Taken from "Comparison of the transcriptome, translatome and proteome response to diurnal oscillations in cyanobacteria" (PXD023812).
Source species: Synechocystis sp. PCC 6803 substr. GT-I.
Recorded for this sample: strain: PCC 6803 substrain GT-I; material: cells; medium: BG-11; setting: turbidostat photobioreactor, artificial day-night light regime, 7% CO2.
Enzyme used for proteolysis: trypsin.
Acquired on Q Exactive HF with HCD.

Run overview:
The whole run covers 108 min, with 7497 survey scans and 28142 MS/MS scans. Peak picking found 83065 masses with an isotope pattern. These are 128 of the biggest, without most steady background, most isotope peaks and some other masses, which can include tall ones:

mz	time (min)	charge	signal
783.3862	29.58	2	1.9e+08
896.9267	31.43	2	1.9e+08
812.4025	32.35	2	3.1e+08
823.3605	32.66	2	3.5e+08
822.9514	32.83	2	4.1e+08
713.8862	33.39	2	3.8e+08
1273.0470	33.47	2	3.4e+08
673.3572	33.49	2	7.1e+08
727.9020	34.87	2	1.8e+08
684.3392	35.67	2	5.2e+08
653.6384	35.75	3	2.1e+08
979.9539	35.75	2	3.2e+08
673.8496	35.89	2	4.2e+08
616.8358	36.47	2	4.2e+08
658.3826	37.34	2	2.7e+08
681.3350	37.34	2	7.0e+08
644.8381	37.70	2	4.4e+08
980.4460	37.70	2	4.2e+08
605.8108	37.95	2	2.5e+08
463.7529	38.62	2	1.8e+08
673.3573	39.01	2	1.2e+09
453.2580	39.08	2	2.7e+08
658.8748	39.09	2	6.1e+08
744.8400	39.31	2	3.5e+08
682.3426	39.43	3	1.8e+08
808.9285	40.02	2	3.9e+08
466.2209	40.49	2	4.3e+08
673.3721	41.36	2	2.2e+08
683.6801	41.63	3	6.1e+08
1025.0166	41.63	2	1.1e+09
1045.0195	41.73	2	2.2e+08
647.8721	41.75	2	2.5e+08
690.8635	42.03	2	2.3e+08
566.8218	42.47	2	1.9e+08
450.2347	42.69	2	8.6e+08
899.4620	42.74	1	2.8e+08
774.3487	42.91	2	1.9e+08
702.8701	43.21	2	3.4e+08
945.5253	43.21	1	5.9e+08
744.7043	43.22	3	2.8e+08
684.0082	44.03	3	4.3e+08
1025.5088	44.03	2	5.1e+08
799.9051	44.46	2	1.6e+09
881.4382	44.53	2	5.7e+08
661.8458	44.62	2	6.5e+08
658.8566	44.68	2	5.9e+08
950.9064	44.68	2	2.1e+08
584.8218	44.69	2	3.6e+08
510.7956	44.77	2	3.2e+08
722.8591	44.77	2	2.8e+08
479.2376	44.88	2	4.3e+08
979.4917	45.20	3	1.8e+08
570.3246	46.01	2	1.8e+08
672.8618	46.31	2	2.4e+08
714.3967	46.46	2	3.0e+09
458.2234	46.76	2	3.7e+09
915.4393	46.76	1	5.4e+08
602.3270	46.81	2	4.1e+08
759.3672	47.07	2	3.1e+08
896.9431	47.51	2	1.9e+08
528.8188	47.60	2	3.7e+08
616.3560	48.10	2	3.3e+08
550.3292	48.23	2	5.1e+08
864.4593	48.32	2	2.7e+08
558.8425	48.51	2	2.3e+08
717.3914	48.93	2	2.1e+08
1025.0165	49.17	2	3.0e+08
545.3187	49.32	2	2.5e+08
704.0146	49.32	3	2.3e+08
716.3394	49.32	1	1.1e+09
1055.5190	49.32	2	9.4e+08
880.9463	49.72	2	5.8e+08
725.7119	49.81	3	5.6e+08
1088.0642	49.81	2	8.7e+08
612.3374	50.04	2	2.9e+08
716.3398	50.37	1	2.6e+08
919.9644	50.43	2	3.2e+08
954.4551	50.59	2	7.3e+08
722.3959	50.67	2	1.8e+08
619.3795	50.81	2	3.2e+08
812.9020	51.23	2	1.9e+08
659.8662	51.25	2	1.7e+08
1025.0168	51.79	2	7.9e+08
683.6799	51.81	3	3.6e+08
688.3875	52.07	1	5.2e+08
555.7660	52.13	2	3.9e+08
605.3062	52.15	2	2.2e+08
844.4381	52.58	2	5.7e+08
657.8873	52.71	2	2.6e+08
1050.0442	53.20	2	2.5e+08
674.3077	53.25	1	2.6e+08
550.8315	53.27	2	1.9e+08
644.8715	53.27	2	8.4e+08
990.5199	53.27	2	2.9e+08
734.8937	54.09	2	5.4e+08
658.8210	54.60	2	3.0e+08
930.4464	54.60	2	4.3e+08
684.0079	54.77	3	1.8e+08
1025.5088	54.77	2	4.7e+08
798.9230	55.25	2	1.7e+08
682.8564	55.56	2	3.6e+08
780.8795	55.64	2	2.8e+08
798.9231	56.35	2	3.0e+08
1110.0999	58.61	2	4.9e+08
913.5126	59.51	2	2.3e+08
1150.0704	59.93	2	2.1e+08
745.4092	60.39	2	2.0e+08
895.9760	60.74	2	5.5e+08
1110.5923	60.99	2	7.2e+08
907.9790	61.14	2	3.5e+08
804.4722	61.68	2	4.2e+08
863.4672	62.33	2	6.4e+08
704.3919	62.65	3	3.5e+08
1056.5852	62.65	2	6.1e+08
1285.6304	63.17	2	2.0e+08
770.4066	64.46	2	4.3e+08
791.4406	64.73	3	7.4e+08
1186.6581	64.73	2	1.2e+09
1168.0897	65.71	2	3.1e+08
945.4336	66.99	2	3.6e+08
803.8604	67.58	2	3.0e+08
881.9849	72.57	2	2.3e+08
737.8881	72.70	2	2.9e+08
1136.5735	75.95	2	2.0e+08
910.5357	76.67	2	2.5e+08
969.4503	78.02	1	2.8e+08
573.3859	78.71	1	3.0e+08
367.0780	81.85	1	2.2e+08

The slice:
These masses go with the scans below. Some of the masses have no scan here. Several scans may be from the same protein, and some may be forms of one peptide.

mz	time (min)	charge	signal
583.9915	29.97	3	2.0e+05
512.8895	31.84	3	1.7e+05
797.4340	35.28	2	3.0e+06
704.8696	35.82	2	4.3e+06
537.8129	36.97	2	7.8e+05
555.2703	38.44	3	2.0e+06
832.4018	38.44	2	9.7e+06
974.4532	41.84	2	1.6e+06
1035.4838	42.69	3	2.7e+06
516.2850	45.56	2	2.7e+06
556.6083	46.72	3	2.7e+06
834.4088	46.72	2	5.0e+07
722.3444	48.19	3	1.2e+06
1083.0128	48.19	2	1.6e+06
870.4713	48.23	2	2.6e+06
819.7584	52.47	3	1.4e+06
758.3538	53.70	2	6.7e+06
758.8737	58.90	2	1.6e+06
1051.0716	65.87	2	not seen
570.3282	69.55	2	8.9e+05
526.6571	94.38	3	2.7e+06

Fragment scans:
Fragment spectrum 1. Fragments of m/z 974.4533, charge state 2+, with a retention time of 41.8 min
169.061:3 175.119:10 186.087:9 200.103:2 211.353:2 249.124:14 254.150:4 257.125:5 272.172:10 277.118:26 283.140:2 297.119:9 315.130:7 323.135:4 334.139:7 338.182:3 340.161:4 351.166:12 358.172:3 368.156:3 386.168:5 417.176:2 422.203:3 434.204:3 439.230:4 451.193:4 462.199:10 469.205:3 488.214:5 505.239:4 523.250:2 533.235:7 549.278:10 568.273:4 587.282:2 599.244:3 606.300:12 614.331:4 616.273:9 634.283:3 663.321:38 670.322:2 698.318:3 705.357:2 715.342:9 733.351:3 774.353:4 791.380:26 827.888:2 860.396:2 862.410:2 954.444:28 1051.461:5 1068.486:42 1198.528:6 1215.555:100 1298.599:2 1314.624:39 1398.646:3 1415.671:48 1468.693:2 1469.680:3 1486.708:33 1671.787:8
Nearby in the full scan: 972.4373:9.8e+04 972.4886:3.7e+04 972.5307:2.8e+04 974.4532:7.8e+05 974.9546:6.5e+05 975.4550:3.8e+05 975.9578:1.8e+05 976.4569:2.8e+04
Match: FEGQATVFNYQGGPNYR (99%)
Annotated peaks: 175.119 is y1 | 186.087 is int GQ | 200.103 is int QA | 249.124 is a2 | 257.125 is int GQA | 277.118 is b2 | 297.119 is int EGQ-H2O | 315.130 is int EGQ | 334.139 is b3 | 338.182 is y2 | 340.161 is int QGGP | 358.172 is int GQAT | 386.168 is int EGQA | 434.204 is a4 | 462.199 is b4 | 505.239 is a5 | 533.235 is b5 | 549.278 is y4 | 606.300 is y5 | 616.273 is b6-H2O | 634.283 is b6 | 663.321 is y6 | 705.357 is a7 | 715.342 is b7-H2O | 733.351 is b7 | 774.353 is y7-NH3 | 791.380 is y7 | 827.888 is y15-NH3(2+) | 862.410 is b8-H2O | 954.444 is y8 | 1051.461 is y9-NH3 | 1068.486 is y9 | 1198.528 is y10-NH3 | 1215.555 is y10 | 1314.624 is y11 | 1398.646 is y12-NH3 | 1415.671 is y12 | 1468.693 is y13-H2O | 1469.680 is y13-NH3 | 1486.708 is y13 | 1671.787 is y15

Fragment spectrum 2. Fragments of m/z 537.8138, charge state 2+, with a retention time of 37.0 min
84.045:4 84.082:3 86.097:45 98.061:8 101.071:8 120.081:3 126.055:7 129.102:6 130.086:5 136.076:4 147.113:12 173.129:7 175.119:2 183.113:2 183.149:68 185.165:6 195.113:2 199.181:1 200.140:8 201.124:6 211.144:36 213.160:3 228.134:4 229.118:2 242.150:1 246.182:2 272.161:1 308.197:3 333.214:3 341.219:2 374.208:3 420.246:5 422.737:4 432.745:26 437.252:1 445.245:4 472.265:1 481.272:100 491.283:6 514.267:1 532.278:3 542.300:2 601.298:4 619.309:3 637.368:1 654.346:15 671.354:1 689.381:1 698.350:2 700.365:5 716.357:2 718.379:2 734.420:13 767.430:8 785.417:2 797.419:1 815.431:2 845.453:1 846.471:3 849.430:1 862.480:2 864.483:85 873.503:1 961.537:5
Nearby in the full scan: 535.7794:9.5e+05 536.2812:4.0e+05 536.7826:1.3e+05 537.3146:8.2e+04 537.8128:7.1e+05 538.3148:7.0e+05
Match: LPPLYASSVK (99%)
Annotated peaks: 84.082 is immonium K-NH3 | 86.097 is immonium L/I | 129.102 is y1-H2O | 130.086 is y1-NH3 | 136.076 is immonium Y | 147.113 is y1 | 183.149 is a2 | 195.113 is int PP | 211.144 is b2 | 246.182 is y2 | 308.197 is b3 | 333.214 is y3 | 374.208 is int PLY | 420.246 is y4 | 432.745 is y8(2+) | 445.245 is int PLYA | 472.265 is y9-H2O(2+) | 481.272 is y9(2+) | 491.283 is y5 | 532.278 is int PLYAS | 542.300 is int PPLYA | 619.309 is int PLYASS | 637.368 is b6-H2O | 654.346 is y6 | 767.430 is y7 | 846.471 is y8-H2O | 864.483 is y8 | 961.537 is y9

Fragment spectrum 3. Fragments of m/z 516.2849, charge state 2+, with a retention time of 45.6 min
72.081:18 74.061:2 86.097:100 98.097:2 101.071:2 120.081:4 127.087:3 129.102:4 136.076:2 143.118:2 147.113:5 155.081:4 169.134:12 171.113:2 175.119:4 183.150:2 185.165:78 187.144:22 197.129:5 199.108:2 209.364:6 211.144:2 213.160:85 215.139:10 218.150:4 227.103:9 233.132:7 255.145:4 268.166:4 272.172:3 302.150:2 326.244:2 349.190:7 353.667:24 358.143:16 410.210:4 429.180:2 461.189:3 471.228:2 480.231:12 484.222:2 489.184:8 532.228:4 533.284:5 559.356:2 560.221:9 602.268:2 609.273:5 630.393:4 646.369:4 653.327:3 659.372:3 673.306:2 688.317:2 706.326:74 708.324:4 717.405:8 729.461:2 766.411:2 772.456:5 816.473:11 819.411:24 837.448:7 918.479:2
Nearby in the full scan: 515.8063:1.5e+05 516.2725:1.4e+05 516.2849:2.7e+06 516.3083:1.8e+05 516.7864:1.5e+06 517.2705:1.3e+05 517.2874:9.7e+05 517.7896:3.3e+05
Match: LVIPEMMAK (99%)
Annotated peaks: 72.081 is immonium V | 86.097 is immonium L/I | 129.102 is y1-H2O | 147.113 is y1 | 183.150 is int IP-CO | 185.165 is a2 | 199.108 is int PE-CO | 211.144 is int IP | 213.160 is b2 | 218.150 is y2 | 227.103 is int PE | 326.244 is b3 | 349.190 is y3 | 353.667 is y6(2+) | 358.143 is int PEM | 410.210 is y7(2+) | 471.228 is int IPEM | 480.231 is y4 | 489.184 is int PEMM | 560.221 is int PEMMA | 609.273 is y5 | 688.317 is y6-H2O | 706.326 is y6 | 819.411 is y7 | 918.479 is y8

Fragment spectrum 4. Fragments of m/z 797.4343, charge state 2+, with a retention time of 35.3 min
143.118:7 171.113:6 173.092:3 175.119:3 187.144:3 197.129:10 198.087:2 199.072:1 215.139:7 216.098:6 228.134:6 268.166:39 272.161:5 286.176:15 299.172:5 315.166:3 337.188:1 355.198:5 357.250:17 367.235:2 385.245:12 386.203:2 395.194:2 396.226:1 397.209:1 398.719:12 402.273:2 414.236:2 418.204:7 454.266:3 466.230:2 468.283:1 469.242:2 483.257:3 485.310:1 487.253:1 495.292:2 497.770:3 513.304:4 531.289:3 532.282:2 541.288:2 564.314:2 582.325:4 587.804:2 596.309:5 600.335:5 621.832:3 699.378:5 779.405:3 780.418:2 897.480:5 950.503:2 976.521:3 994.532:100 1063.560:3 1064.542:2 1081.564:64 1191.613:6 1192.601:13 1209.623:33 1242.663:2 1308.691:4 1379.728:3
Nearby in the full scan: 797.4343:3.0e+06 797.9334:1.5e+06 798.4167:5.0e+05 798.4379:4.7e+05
Match: LTAVQSPTPPAINER (99%)
Annotated peaks: 143.118 is int AV-CO | 171.113 is int AV | 173.092 is int TA | 175.119 is y1 | 187.144 is a2 | 197.129 is b2-H2O | 198.087 is int QS-H2O | 215.139 is b2 | 216.098 is int QS | 228.134 is int VQ | 268.166 is b3-H2O | 272.161 is int TAV | 286.176 is b3 | 299.172 is int AVQ | 315.166 is int VQS | 357.250 is a4 | 367.235 is b4-H2O | 385.245 is b4 | 386.203 is int AVQS | 396.226 is int PAIN | 398.719 is y7(2+) | 418.204 is y3 | 485.310 is a5 | 495.292 is b5-H2O | 497.770 is y9(2+) | 513.304 is b5 | 531.289 is y4 | 532.282 is y10-H2O(2+) | 541.288 is y10(2+) | 582.325 is b6-H2O | 596.309 is y11-H2O(2+) | 600.335 is b6 | 699.378 is y6 | 779.405 is y7-NH3 | 780.418 is b8-H2O | 897.480 is y8 | 976.521 is y9-H2O | 994.532 is y9 | 1064.542 is y10-NH3 | 1081.564 is y10 | 1191.613 is y11-H2O | 1192.601 is y11-NH3 | 1209.623 is y11 | 1308.691 is y12 | 1379.728 is y13

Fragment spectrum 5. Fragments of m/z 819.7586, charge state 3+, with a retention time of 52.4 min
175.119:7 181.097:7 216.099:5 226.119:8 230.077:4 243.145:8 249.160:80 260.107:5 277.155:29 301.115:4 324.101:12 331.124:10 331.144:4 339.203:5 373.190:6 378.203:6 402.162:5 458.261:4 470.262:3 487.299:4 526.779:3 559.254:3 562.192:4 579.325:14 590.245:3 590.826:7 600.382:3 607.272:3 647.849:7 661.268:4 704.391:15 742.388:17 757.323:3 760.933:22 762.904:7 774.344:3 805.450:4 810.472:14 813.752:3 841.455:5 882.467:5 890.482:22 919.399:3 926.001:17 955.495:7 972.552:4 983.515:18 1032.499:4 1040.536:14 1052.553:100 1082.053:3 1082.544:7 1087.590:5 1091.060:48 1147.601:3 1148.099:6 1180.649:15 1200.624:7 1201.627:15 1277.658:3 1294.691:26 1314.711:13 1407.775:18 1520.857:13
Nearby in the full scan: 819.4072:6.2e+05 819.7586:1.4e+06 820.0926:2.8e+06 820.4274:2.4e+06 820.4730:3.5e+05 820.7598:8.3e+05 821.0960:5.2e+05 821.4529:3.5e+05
Match: YLTNDAC[Carbamidomethyl]VLLNKPNVYGSIFR (99%)
Annotated peaks: 175.119 is y1 | 216.099 is int TN | 230.077 is int ND | 243.145 is int NK | 249.160 is a2 | 260.107 is int C[Carbamidomethyl]V | 277.155 is b2 | 301.115 is int NDA | 331.124 is int TND | 331.144 is int AC[Carbamidomethyl]V | 373.190 is int C[Carbamidomethyl]VL | 378.203 is b3 | 402.162 is int TNDA | 526.779 is y9(2+) | 579.325 is y5 | 590.245 is b5-NH3 | 590.826 is y10(2+) | 607.272 is b5 | 647.849 is y11(2+) | 704.391 is y12(2+) | 742.388 is y6 | 760.933 is y13(2+) | 810.472 is y14(2+) | 813.752 is precursor-H2O(3+) | 841.455 is y7 | 890.482 is y15(2+) | 919.399 is b8-H2O | 926.001 is y16(2+) | 955.495 is y8 | 983.515 is y17(2+) | 1040.536 is y18(2+) | 1052.553 is y9 | 1082.053 is y19-H2O(2+) | 1082.544 is y19-NH3(2+) | 1091.060 is y19(2+) | 1147.601 is y20(2+) | 1148.099 is y20(2+) 13C | 1180.649 is y10 | 1277.658 is y11-NH3 | 1294.691 is y11 | 1407.775 is y12 | 1520.857 is y13

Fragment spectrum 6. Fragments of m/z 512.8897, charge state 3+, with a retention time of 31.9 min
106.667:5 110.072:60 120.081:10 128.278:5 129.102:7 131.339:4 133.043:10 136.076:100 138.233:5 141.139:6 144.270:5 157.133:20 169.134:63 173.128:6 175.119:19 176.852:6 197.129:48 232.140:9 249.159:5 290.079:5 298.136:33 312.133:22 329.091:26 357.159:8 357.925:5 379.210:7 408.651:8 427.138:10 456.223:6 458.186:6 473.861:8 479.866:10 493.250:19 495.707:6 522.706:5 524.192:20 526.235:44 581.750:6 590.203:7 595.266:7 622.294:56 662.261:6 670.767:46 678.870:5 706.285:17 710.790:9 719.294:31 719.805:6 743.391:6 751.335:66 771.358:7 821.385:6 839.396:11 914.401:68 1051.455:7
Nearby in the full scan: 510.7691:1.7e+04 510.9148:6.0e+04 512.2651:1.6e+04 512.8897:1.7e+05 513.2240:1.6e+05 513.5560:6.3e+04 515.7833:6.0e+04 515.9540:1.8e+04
Match: [Delta:H(2)C(2)]-VAC[Carbamidomethyl]EHYEENFGR (75%)
Annotated peaks: 110.072 is immonium H | 120.081 is immonium F | 133.043 is immonium C(cam) | 136.076 is immonium Y | 169.134 is a2 | 175.119 is y1 | 197.129 is b2 | 232.140 is y2 | 290.079 is int C[Carbamidomethyl]E | 312.133 is b5(2+) | 357.159 is b3 | 379.210 is y3 | 427.138 is int C[Carbamidomethyl]EH | 458.186 is b7(2+) | 493.250 is y4 | 522.706 is b8(2+) | 526.235 is y8(2+) | 581.750 is y9-H2O(2+) | 590.203 is int C[Carbamidomethyl]EHY | 622.294 is y5 | 662.261 is y10-NH3(2+) | 670.767 is y10(2+) | 706.285 is y11(2+) | 751.335 is y6 | 914.401 is y7 | 1051.455 is y8

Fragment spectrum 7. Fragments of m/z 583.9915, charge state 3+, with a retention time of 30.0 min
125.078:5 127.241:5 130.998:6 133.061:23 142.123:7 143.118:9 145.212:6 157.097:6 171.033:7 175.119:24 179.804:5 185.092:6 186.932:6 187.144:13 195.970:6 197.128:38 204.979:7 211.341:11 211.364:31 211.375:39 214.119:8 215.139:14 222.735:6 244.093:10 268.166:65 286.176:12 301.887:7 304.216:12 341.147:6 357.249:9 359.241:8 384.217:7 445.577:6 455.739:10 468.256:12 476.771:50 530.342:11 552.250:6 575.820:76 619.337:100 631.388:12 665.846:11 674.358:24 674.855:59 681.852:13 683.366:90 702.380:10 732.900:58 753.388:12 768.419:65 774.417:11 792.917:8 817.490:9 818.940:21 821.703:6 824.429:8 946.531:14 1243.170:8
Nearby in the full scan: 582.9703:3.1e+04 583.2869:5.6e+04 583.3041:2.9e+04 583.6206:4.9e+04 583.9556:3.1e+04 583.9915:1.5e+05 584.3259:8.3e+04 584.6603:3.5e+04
Relative to scan 4, the neutral mass is about 156.10 Da heavier. Recurring here: scan 4's b2, b3 and y1. Shifted by that mass, divided by the ion's charge: scan 4's y7(2+) to 476.771 (y8(2+) here), y9(2+) to 575.820 (y10(2+) here), y10(2+) to 619.337 (y11(2+) here).
Match: LTAVQSPTPPAINERR (99%)
Annotated peaks: 157.097 is int SP-CO | 175.119 is y1 | 185.092 is int SP | 187.144 is a2 | 197.128 is b2-H2O | 215.139 is b2 | 268.166 is b3-H2O | 286.176 is b3 | 468.256 is y8-NH3(2+) | 476.771 is y8(2+) | 575.820 is y10(2+) | 619.337 is y11(2+) | 674.358 is y12-H2O(2+) | 674.855 is y12-NH3(2+) | 683.366 is y12(2+) | 732.900 is y13(2+) | 768.419 is y14(2+) | 818.940 is y15(2+)
Likely interfering peptide: DQDNTEVESVTGAVKR/3 at m/z 583.29, with 244.093 is b2 | 530.342 is y5 | 631.388 is y6 | 817.490 is y8 | 946.531 is y9

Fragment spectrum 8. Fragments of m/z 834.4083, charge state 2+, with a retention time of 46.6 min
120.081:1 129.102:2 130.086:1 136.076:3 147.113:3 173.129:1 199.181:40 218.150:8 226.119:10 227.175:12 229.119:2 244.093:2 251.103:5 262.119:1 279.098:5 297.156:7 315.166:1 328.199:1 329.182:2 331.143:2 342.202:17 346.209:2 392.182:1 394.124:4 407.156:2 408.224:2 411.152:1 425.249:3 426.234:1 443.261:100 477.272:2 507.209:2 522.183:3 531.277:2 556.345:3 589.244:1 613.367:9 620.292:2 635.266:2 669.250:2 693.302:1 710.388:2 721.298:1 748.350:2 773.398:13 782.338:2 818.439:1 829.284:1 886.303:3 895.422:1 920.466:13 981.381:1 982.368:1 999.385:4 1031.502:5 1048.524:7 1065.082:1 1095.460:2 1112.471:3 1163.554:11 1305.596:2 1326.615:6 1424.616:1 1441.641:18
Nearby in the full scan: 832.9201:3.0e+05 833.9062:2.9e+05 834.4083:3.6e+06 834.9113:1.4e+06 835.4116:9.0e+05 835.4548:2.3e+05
Match: LIDYDQFC[Carbamidomethyl]GIPQAK (99%)
Annotated peaks: 120.081 is immonium F | 129.102 is y1-H2O | 130.086 is y1-NH3 | 136.076 is immonium Y | 147.113 is y1 | 199.181 is a2 | 218.150 is y2 | 226.119 is int PQ | 227.175 is b2 | 229.119 is int ID | 244.093 is int DQ | 251.103 is int DY-CO | 279.098 is int DY | 297.156 is int PQA | 328.199 is y3-H2O | 329.182 is y3-NH3 | 331.143 is int C[Carbamidomethyl]GI | 342.202 is b3 | 346.209 is y3 | 392.182 is int IDY | 394.124 is int DYD | 407.156 is int YDQ | 425.249 is y4-H2O | 426.234 is y4-NH3 | 443.261 is y4 | 507.209 is int IDYD | 522.183 is int DYDQ | 556.345 is y5 | 613.367 is y6 | 620.292 is b5 | 748.350 is b6 | 773.398 is y7 | 895.422 is b7 | 920.466 is y8 | 1031.502 is y9-NH3 | 1048.524 is y9 | 1112.471 is b9 | 1163.554 is y10 | 1326.615 is y11 | 1424.616 is y12-NH3 | 1441.641 is y12

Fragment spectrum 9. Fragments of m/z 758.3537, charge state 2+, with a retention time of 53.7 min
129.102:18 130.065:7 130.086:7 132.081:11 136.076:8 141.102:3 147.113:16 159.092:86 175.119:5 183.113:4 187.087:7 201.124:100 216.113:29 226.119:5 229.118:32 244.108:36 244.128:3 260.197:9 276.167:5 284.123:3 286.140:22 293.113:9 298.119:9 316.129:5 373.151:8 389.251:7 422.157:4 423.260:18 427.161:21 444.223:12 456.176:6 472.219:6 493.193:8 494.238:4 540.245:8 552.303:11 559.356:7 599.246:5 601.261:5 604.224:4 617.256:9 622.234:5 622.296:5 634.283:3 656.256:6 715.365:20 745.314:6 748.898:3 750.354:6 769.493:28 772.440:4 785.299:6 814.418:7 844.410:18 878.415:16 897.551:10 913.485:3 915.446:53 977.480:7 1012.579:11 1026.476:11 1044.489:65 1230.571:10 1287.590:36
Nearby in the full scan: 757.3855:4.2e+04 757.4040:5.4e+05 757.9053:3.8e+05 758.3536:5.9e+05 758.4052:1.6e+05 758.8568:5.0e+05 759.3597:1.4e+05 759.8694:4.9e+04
Match: DLGWEAEYEYIK (99%)
Annotated peaks: 129.102 is y1-H2O | 130.086 is y1-NH3 | 136.076 is immonium Y | 147.113 is y1 | 159.092 is immonium W | 201.124 is a2 | 216.113 is int GW-CO | 229.118 is b2 | 244.108 is int GW | 260.197 is y2 | 286.140 is b3 | 293.113 is int EY | 298.119 is int WE-H2O | 316.129 is int WE | 373.151 is int GWE | 422.157 is int EYE | 423.260 is y3 | 444.223 is a4 | 456.176 is int YEY | 472.219 is b4 | 493.193 is int EAEY | 552.303 is y4 | 601.261 is b5 | 715.365 is y5 | 844.410 is y6 | 915.446 is y7 | 1026.476 is y8-H2O | 1044.489 is y8 | 1230.571 is y9 | 1287.590 is y10

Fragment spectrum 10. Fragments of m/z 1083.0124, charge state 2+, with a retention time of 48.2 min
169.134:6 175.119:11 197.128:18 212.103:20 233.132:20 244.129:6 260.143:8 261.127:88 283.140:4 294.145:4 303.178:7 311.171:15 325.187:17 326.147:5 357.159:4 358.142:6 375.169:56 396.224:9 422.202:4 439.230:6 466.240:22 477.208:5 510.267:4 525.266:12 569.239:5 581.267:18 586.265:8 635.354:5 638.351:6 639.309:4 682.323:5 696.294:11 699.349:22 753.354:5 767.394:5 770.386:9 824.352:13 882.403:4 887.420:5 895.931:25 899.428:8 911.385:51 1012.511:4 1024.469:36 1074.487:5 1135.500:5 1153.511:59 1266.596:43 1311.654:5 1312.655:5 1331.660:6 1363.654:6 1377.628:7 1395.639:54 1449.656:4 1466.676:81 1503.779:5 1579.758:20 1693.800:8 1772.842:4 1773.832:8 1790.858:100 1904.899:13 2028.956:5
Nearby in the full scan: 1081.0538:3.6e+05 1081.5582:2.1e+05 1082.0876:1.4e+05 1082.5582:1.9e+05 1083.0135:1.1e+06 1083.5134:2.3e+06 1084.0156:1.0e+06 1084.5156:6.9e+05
Match: M[Oxidation]LNPNLAEIELSQDDYQR (99%)
Annotated peaks: 175.119 is y1 | 197.128 is b2-CH4SO | 212.103 is int NP | 233.132 is a2 | 261.127 is b2 | 303.178 is y2 | 311.171 is b3-CH4SO | 325.187 is int LNP | 326.147 is int NPN | 357.159 is b3-H2O | 358.142 is b3-NH3 | 375.169 is b3 | 396.224 is int PNLA | 439.230 is int LNPN | 466.240 is y3 | 525.266 is int PNLAE | 569.239 is b5-NH3 | 581.267 is y4 | 586.265 is b5 | 635.354 is b6-CH4SO | 638.351 is int PNLAEI | 682.323 is b6-NH3 | 696.294 is y5 | 699.349 is b6 | 753.354 is b7-NH3 | 770.386 is b7 | 824.352 is y6 | 882.403 is b8-NH3 | 887.420 is y15-NH3(2+) | 895.931 is y15(2+) | 899.428 is b8 | 911.385 is y7 | 1012.511 is b9 | 1024.469 is y8 | 1135.500 is y9-H2O | 1153.511 is y9 | 1266.596 is y10 | 1377.628 is y11-H2O | 1395.639 is y11 | 1449.656 is y12-NH3 | 1466.676 is y12 | 1579.758 is y13 | 1693.800 is y14 | 1772.842 is y15-H2O | 1773.832 is y15-NH3 | 1790.858 is y15 | 1904.899 is y16

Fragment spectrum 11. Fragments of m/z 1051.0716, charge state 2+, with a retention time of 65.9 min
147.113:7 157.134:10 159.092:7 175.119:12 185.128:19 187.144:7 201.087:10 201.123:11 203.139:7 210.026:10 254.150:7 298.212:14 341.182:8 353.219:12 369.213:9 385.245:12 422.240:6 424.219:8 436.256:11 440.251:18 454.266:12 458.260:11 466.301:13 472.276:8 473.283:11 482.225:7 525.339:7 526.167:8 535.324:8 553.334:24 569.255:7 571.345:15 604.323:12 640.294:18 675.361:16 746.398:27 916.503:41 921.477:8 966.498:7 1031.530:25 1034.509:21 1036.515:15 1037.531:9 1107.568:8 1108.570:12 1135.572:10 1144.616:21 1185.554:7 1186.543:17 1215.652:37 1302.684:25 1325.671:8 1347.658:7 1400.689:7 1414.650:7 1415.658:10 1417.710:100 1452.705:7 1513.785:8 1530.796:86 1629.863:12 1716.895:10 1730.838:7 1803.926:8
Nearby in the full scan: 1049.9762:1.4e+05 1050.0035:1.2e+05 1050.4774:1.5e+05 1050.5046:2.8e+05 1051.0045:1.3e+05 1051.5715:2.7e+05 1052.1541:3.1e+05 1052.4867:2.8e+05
Match: ALLSSVLN[Deamidated]SALDGIAAMQAVR (99%)
Annotated peaks: 157.134 is a2 | 175.119 is y1 | 185.128 is b2 | 201.123 is int LS | 298.212 is b3 | 385.245 is b4 | 454.266 is b5-H2O | 472.276 is b5 | 473.283 is y4 | 553.334 is b6-H2O | 571.345 is b6 | 604.323 is y5 | 675.361 is y6 | 746.398 is y7 | 916.503 is y9 | 1031.530 is y10 | 1144.616 is y11 | 1215.652 is y12 | 1302.684 is y13 | 1400.689 is y14-NH3 | 1417.710 is y14 | 1530.796 is y15 | 1629.863 is y16 | 1716.895 is y17 | 1803.926 is y18

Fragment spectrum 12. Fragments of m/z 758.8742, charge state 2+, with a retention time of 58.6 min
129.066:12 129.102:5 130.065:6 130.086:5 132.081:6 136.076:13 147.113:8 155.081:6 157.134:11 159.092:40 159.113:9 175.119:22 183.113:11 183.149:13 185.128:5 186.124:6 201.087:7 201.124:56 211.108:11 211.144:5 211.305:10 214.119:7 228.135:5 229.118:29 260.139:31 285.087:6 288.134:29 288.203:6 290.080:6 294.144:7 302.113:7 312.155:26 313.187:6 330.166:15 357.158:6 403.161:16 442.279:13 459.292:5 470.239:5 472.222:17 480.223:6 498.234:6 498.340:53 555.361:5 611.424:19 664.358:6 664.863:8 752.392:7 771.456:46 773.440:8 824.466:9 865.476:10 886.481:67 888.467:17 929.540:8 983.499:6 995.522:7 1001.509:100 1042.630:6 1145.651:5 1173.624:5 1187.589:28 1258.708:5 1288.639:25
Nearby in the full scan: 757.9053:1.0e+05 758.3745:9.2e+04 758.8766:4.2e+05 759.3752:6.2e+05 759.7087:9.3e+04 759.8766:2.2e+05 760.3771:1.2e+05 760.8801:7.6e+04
Match: EVTWDN[Deamidated]C[Carbamidomethyl]LPLLR (99%)
Annotated peaks: 159.092 is immonium W | 175.119 is y1 | 183.149 is int LP-CO | 201.124 is a2 | 211.108 is b2-H2O | 211.144 is int LP | 229.118 is b2 | 260.139 is int TW-CO | 288.134 is int TW | 288.203 is y2 | 302.113 is int WD | 312.155 is b3-H2O | 330.166 is b3 | 403.161 is int TWD | 498.234 is b4-H2O | 498.340 is y4 | 611.424 is y5 | 771.456 is y6 | 886.481 is y7 | 983.499 is y8-H2O | 1001.509 is y8 | 1187.589 is y9 | 1288.639 is y10

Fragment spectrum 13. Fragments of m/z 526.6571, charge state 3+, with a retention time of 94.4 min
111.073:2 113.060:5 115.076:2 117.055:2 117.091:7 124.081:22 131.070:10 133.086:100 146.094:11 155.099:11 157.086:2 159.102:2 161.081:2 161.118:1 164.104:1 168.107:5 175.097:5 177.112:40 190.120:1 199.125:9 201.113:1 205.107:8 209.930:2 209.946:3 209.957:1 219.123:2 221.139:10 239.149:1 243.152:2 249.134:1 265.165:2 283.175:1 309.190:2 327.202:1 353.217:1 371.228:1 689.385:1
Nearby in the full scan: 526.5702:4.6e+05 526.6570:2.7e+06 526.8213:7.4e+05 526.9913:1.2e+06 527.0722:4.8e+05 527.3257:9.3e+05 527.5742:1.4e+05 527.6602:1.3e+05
Match: none found

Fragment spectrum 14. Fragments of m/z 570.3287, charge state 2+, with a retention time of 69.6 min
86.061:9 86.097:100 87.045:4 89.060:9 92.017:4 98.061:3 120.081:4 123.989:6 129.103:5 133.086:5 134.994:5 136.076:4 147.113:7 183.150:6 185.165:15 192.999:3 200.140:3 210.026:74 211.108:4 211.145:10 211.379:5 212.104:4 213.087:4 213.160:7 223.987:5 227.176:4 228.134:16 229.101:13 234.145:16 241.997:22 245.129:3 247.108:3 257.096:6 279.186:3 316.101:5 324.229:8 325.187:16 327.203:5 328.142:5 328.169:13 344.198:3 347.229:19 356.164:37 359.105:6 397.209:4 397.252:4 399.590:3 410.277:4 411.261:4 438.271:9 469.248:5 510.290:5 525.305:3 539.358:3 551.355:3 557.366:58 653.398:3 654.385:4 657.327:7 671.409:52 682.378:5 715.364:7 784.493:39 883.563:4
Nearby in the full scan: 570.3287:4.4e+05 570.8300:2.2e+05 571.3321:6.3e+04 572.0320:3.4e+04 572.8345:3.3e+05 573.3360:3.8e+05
Match: C[Pyro-carbamidomethyl]LVINPILSK (75%)
Annotated peaks: 86.097 is immonium L/I | 129.103 is y1-H2O | 147.113 is y1 | 183.150 is int PI-CO | 185.165 is int LV-CO | 200.140 is int IN-CO | 211.145 is int PI | 212.104 is int NP | 213.160 is int LV | 227.176 is int IL | 228.134 is int IN | 229.101 is a2 | 234.145 is y2 | 257.096 is b2 | 279.186 is y5(2+) | 324.229 is int PIL | 325.187 is int INP | 327.203 is y6-H2O(2+) | 328.169 is a3 | 347.229 is y3 | 356.164 is b3 | 411.261 is int PILS | 438.271 is int INPI | 469.248 is b4 | 539.358 is y5-H2O | 557.366 is y5 | 653.398 is y6-H2O | 654.385 is y6-NH3 | 671.409 is y6 | 784.493 is y7 | 883.563 is y8

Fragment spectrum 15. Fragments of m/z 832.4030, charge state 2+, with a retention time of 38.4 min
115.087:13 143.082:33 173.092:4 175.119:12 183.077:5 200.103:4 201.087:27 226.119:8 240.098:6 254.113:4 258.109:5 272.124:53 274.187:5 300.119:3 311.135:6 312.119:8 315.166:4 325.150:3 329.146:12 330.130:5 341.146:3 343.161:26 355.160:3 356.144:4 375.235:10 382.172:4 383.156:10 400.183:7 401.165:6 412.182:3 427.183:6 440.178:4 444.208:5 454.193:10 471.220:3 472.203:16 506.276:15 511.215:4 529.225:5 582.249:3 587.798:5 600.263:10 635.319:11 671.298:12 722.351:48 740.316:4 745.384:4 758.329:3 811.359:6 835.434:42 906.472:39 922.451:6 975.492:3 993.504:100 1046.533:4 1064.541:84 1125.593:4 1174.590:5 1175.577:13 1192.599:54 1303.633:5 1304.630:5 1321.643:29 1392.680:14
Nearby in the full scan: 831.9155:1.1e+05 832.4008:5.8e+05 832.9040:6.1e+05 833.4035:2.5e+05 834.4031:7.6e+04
Match: AAEAEQASALSEMTVR (99%)
Annotated peaks: 115.087 is a2 | 143.082 is b2 | 173.092 is int AE-CO | 175.119 is y1 | 183.077 is int AE-H2O | 200.103 is int QA | 201.087 is int AE | 240.098 is int EQ-H2O | 254.113 is b3-H2O | 258.109 is int EQ | 272.124 is b3 | 274.187 is y2 | 311.135 is int AEQ-H2O | 312.119 is int EAE-H2O | 315.166 is a4 | 325.150 is b4-H2O | 329.146 is int AEQ | 330.130 is int EAE | 343.161 is b4 | 375.235 is y3 | 400.183 is int AEQA | 401.165 is int AEAE | 444.208 is a5 | 454.193 is b5-H2O | 472.203 is b5 | 506.276 is y4 | 582.249 is b6-H2O | 587.798 is y11-H2O(2+) | 600.263 is b6 | 635.319 is y5 | 671.298 is b7 | 722.351 is y6 | 740.316 is b8-H2O | 758.329 is b8 | 811.359 is b9-H2O | 835.434 is y7 | 906.472 is y8 | 975.492 is y9-H2O | 993.504 is y9 | 1046.533 is y10-H2O | 1064.541 is y10 | 1174.590 is y11-H2O | 1175.577 is y11-NH3 | 1192.599 is y11 | 1303.633 is y12-H2O | 1304.630 is y12-H2O 13C | 1321.643 is y12 | 1392.680 is y13

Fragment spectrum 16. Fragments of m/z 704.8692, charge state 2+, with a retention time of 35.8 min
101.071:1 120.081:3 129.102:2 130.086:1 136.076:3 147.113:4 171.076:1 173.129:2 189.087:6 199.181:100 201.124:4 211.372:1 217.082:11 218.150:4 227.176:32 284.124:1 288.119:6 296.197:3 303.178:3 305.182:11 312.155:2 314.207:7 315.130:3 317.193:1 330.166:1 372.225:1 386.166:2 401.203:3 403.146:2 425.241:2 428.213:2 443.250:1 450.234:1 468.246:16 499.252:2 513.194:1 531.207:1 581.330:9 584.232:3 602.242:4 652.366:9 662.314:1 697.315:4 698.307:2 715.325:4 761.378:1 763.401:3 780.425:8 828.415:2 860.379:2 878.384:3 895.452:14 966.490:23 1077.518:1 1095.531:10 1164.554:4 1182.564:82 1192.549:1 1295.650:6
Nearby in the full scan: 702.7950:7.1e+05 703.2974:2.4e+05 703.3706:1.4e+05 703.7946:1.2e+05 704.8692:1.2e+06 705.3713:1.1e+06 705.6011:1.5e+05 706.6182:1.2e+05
Match: IISEADQALYSAK (99%)
Annotated peaks: 101.071 is immonium Q | 129.102 is y1-H2O | 130.086 is y1-NH3 | 136.076 is immonium Y | 147.113 is y1 | 189.087 is int SE-CO | 199.181 is a2 | 201.124 is y2-NH3 | 217.082 is int SE | 218.150 is y2 | 227.176 is b2 | 288.119 is int SEA | 296.197 is b3-H2O | 305.182 is y3 | 312.155 is int ISE-H2O | 314.207 is b3 | 315.130 is int ADQ | 330.166 is int ISE | 386.166 is int ADQA | 401.203 is int ISEA | 403.146 is int SEAD | 425.241 is b4-H2O | 428.213 is int DQAL | 443.250 is b4 | 450.234 is y4-H2O | 468.246 is y4 | 581.330 is y5 | 652.366 is y6 | 763.401 is y7-NH3 | 780.425 is y7 | 828.415 is b8 | 895.452 is y8 | 966.490 is y9 | 1077.518 is y10-H2O | 1095.531 is y10 | 1164.554 is y11-H2O | 1182.564 is y11 | 1295.650 is y12

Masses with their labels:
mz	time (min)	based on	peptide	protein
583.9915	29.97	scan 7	LTAVQSPTPPAINERR	Slr1505 protein (P73943)
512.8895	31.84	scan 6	[Delta:H(2)C(2)]-VAC[Carbamidomethyl]EHYEENFGR (uncertain)	Sll0735 protein (P74630), if the peptide is right
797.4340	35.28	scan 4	LTAVQSPTPPAINER	Slr1505 protein (P73943)
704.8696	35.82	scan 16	IISEADQALYSAK	histidine kinase (P72790)
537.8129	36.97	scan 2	LPPLYASSVK	Slr1505 protein (P73943)
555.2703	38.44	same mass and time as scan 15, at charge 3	AAEAEQASALSEMTVR	moeB
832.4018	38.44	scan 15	AAEAEQASALSEMTVR	moeB
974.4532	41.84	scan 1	FEGQATVFNYQGGPNYR	moeB
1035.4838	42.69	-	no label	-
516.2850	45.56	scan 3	LVIPEMMAK	Slr0105 protein (Q55876)
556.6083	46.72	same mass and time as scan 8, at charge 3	LIDYDQFC[Carbamidomethyl]GIPQAK	moeB
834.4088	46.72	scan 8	LIDYDQFC[Carbamidomethyl]GIPQAK	moeB
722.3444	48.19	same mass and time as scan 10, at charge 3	M[Oxidation]LNPNLAEIELSQDDYQR	moeB
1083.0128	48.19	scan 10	M[Oxidation]LNPNLAEIELSQDDYQR	moeB
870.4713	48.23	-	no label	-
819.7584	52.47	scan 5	YLTNDAC[Carbamidomethyl]VLLNKPNVYGSIFR	moeB
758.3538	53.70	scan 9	DLGWEAEYEYIK	Sll0735 protein (P74630)
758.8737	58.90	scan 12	EVTWDN[Deamidated]C[Carbamidomethyl]LPLLR	Slr1505 protein (P73943)
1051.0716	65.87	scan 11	ALLSSVLN[Deamidated]SALDGIAAMQAVR	histidine kinase (P72790)
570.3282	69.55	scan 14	C[Pyro-carbamidomethyl]LVINPILSK (uncertain)	histidine kinase (P72790), if the peptide is right
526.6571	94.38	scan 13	no label	-

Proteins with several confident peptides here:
- Scans 1, 5, 8, 10 and 15: 5 peptides of Probable adenylyltransferase/sulfurtransferase MoeZ (moeB, P74344). These scans cover residues 1-18, 143-180 and 258-287 of its 392 residues.
- Scans 2, 4, 7 and 12: 4 peptides of Slr1505 protein (slr1505, P73943). These scans cover residues 57-66, 139-150 and 156-171 of its 198 residues.
- Scans 11 and 16: 2 peptides of histidine kinase (sll1673, P72790). These scans cover residues 154-174 and 431-443 of its 452 residues. Scan 14 may belong here too.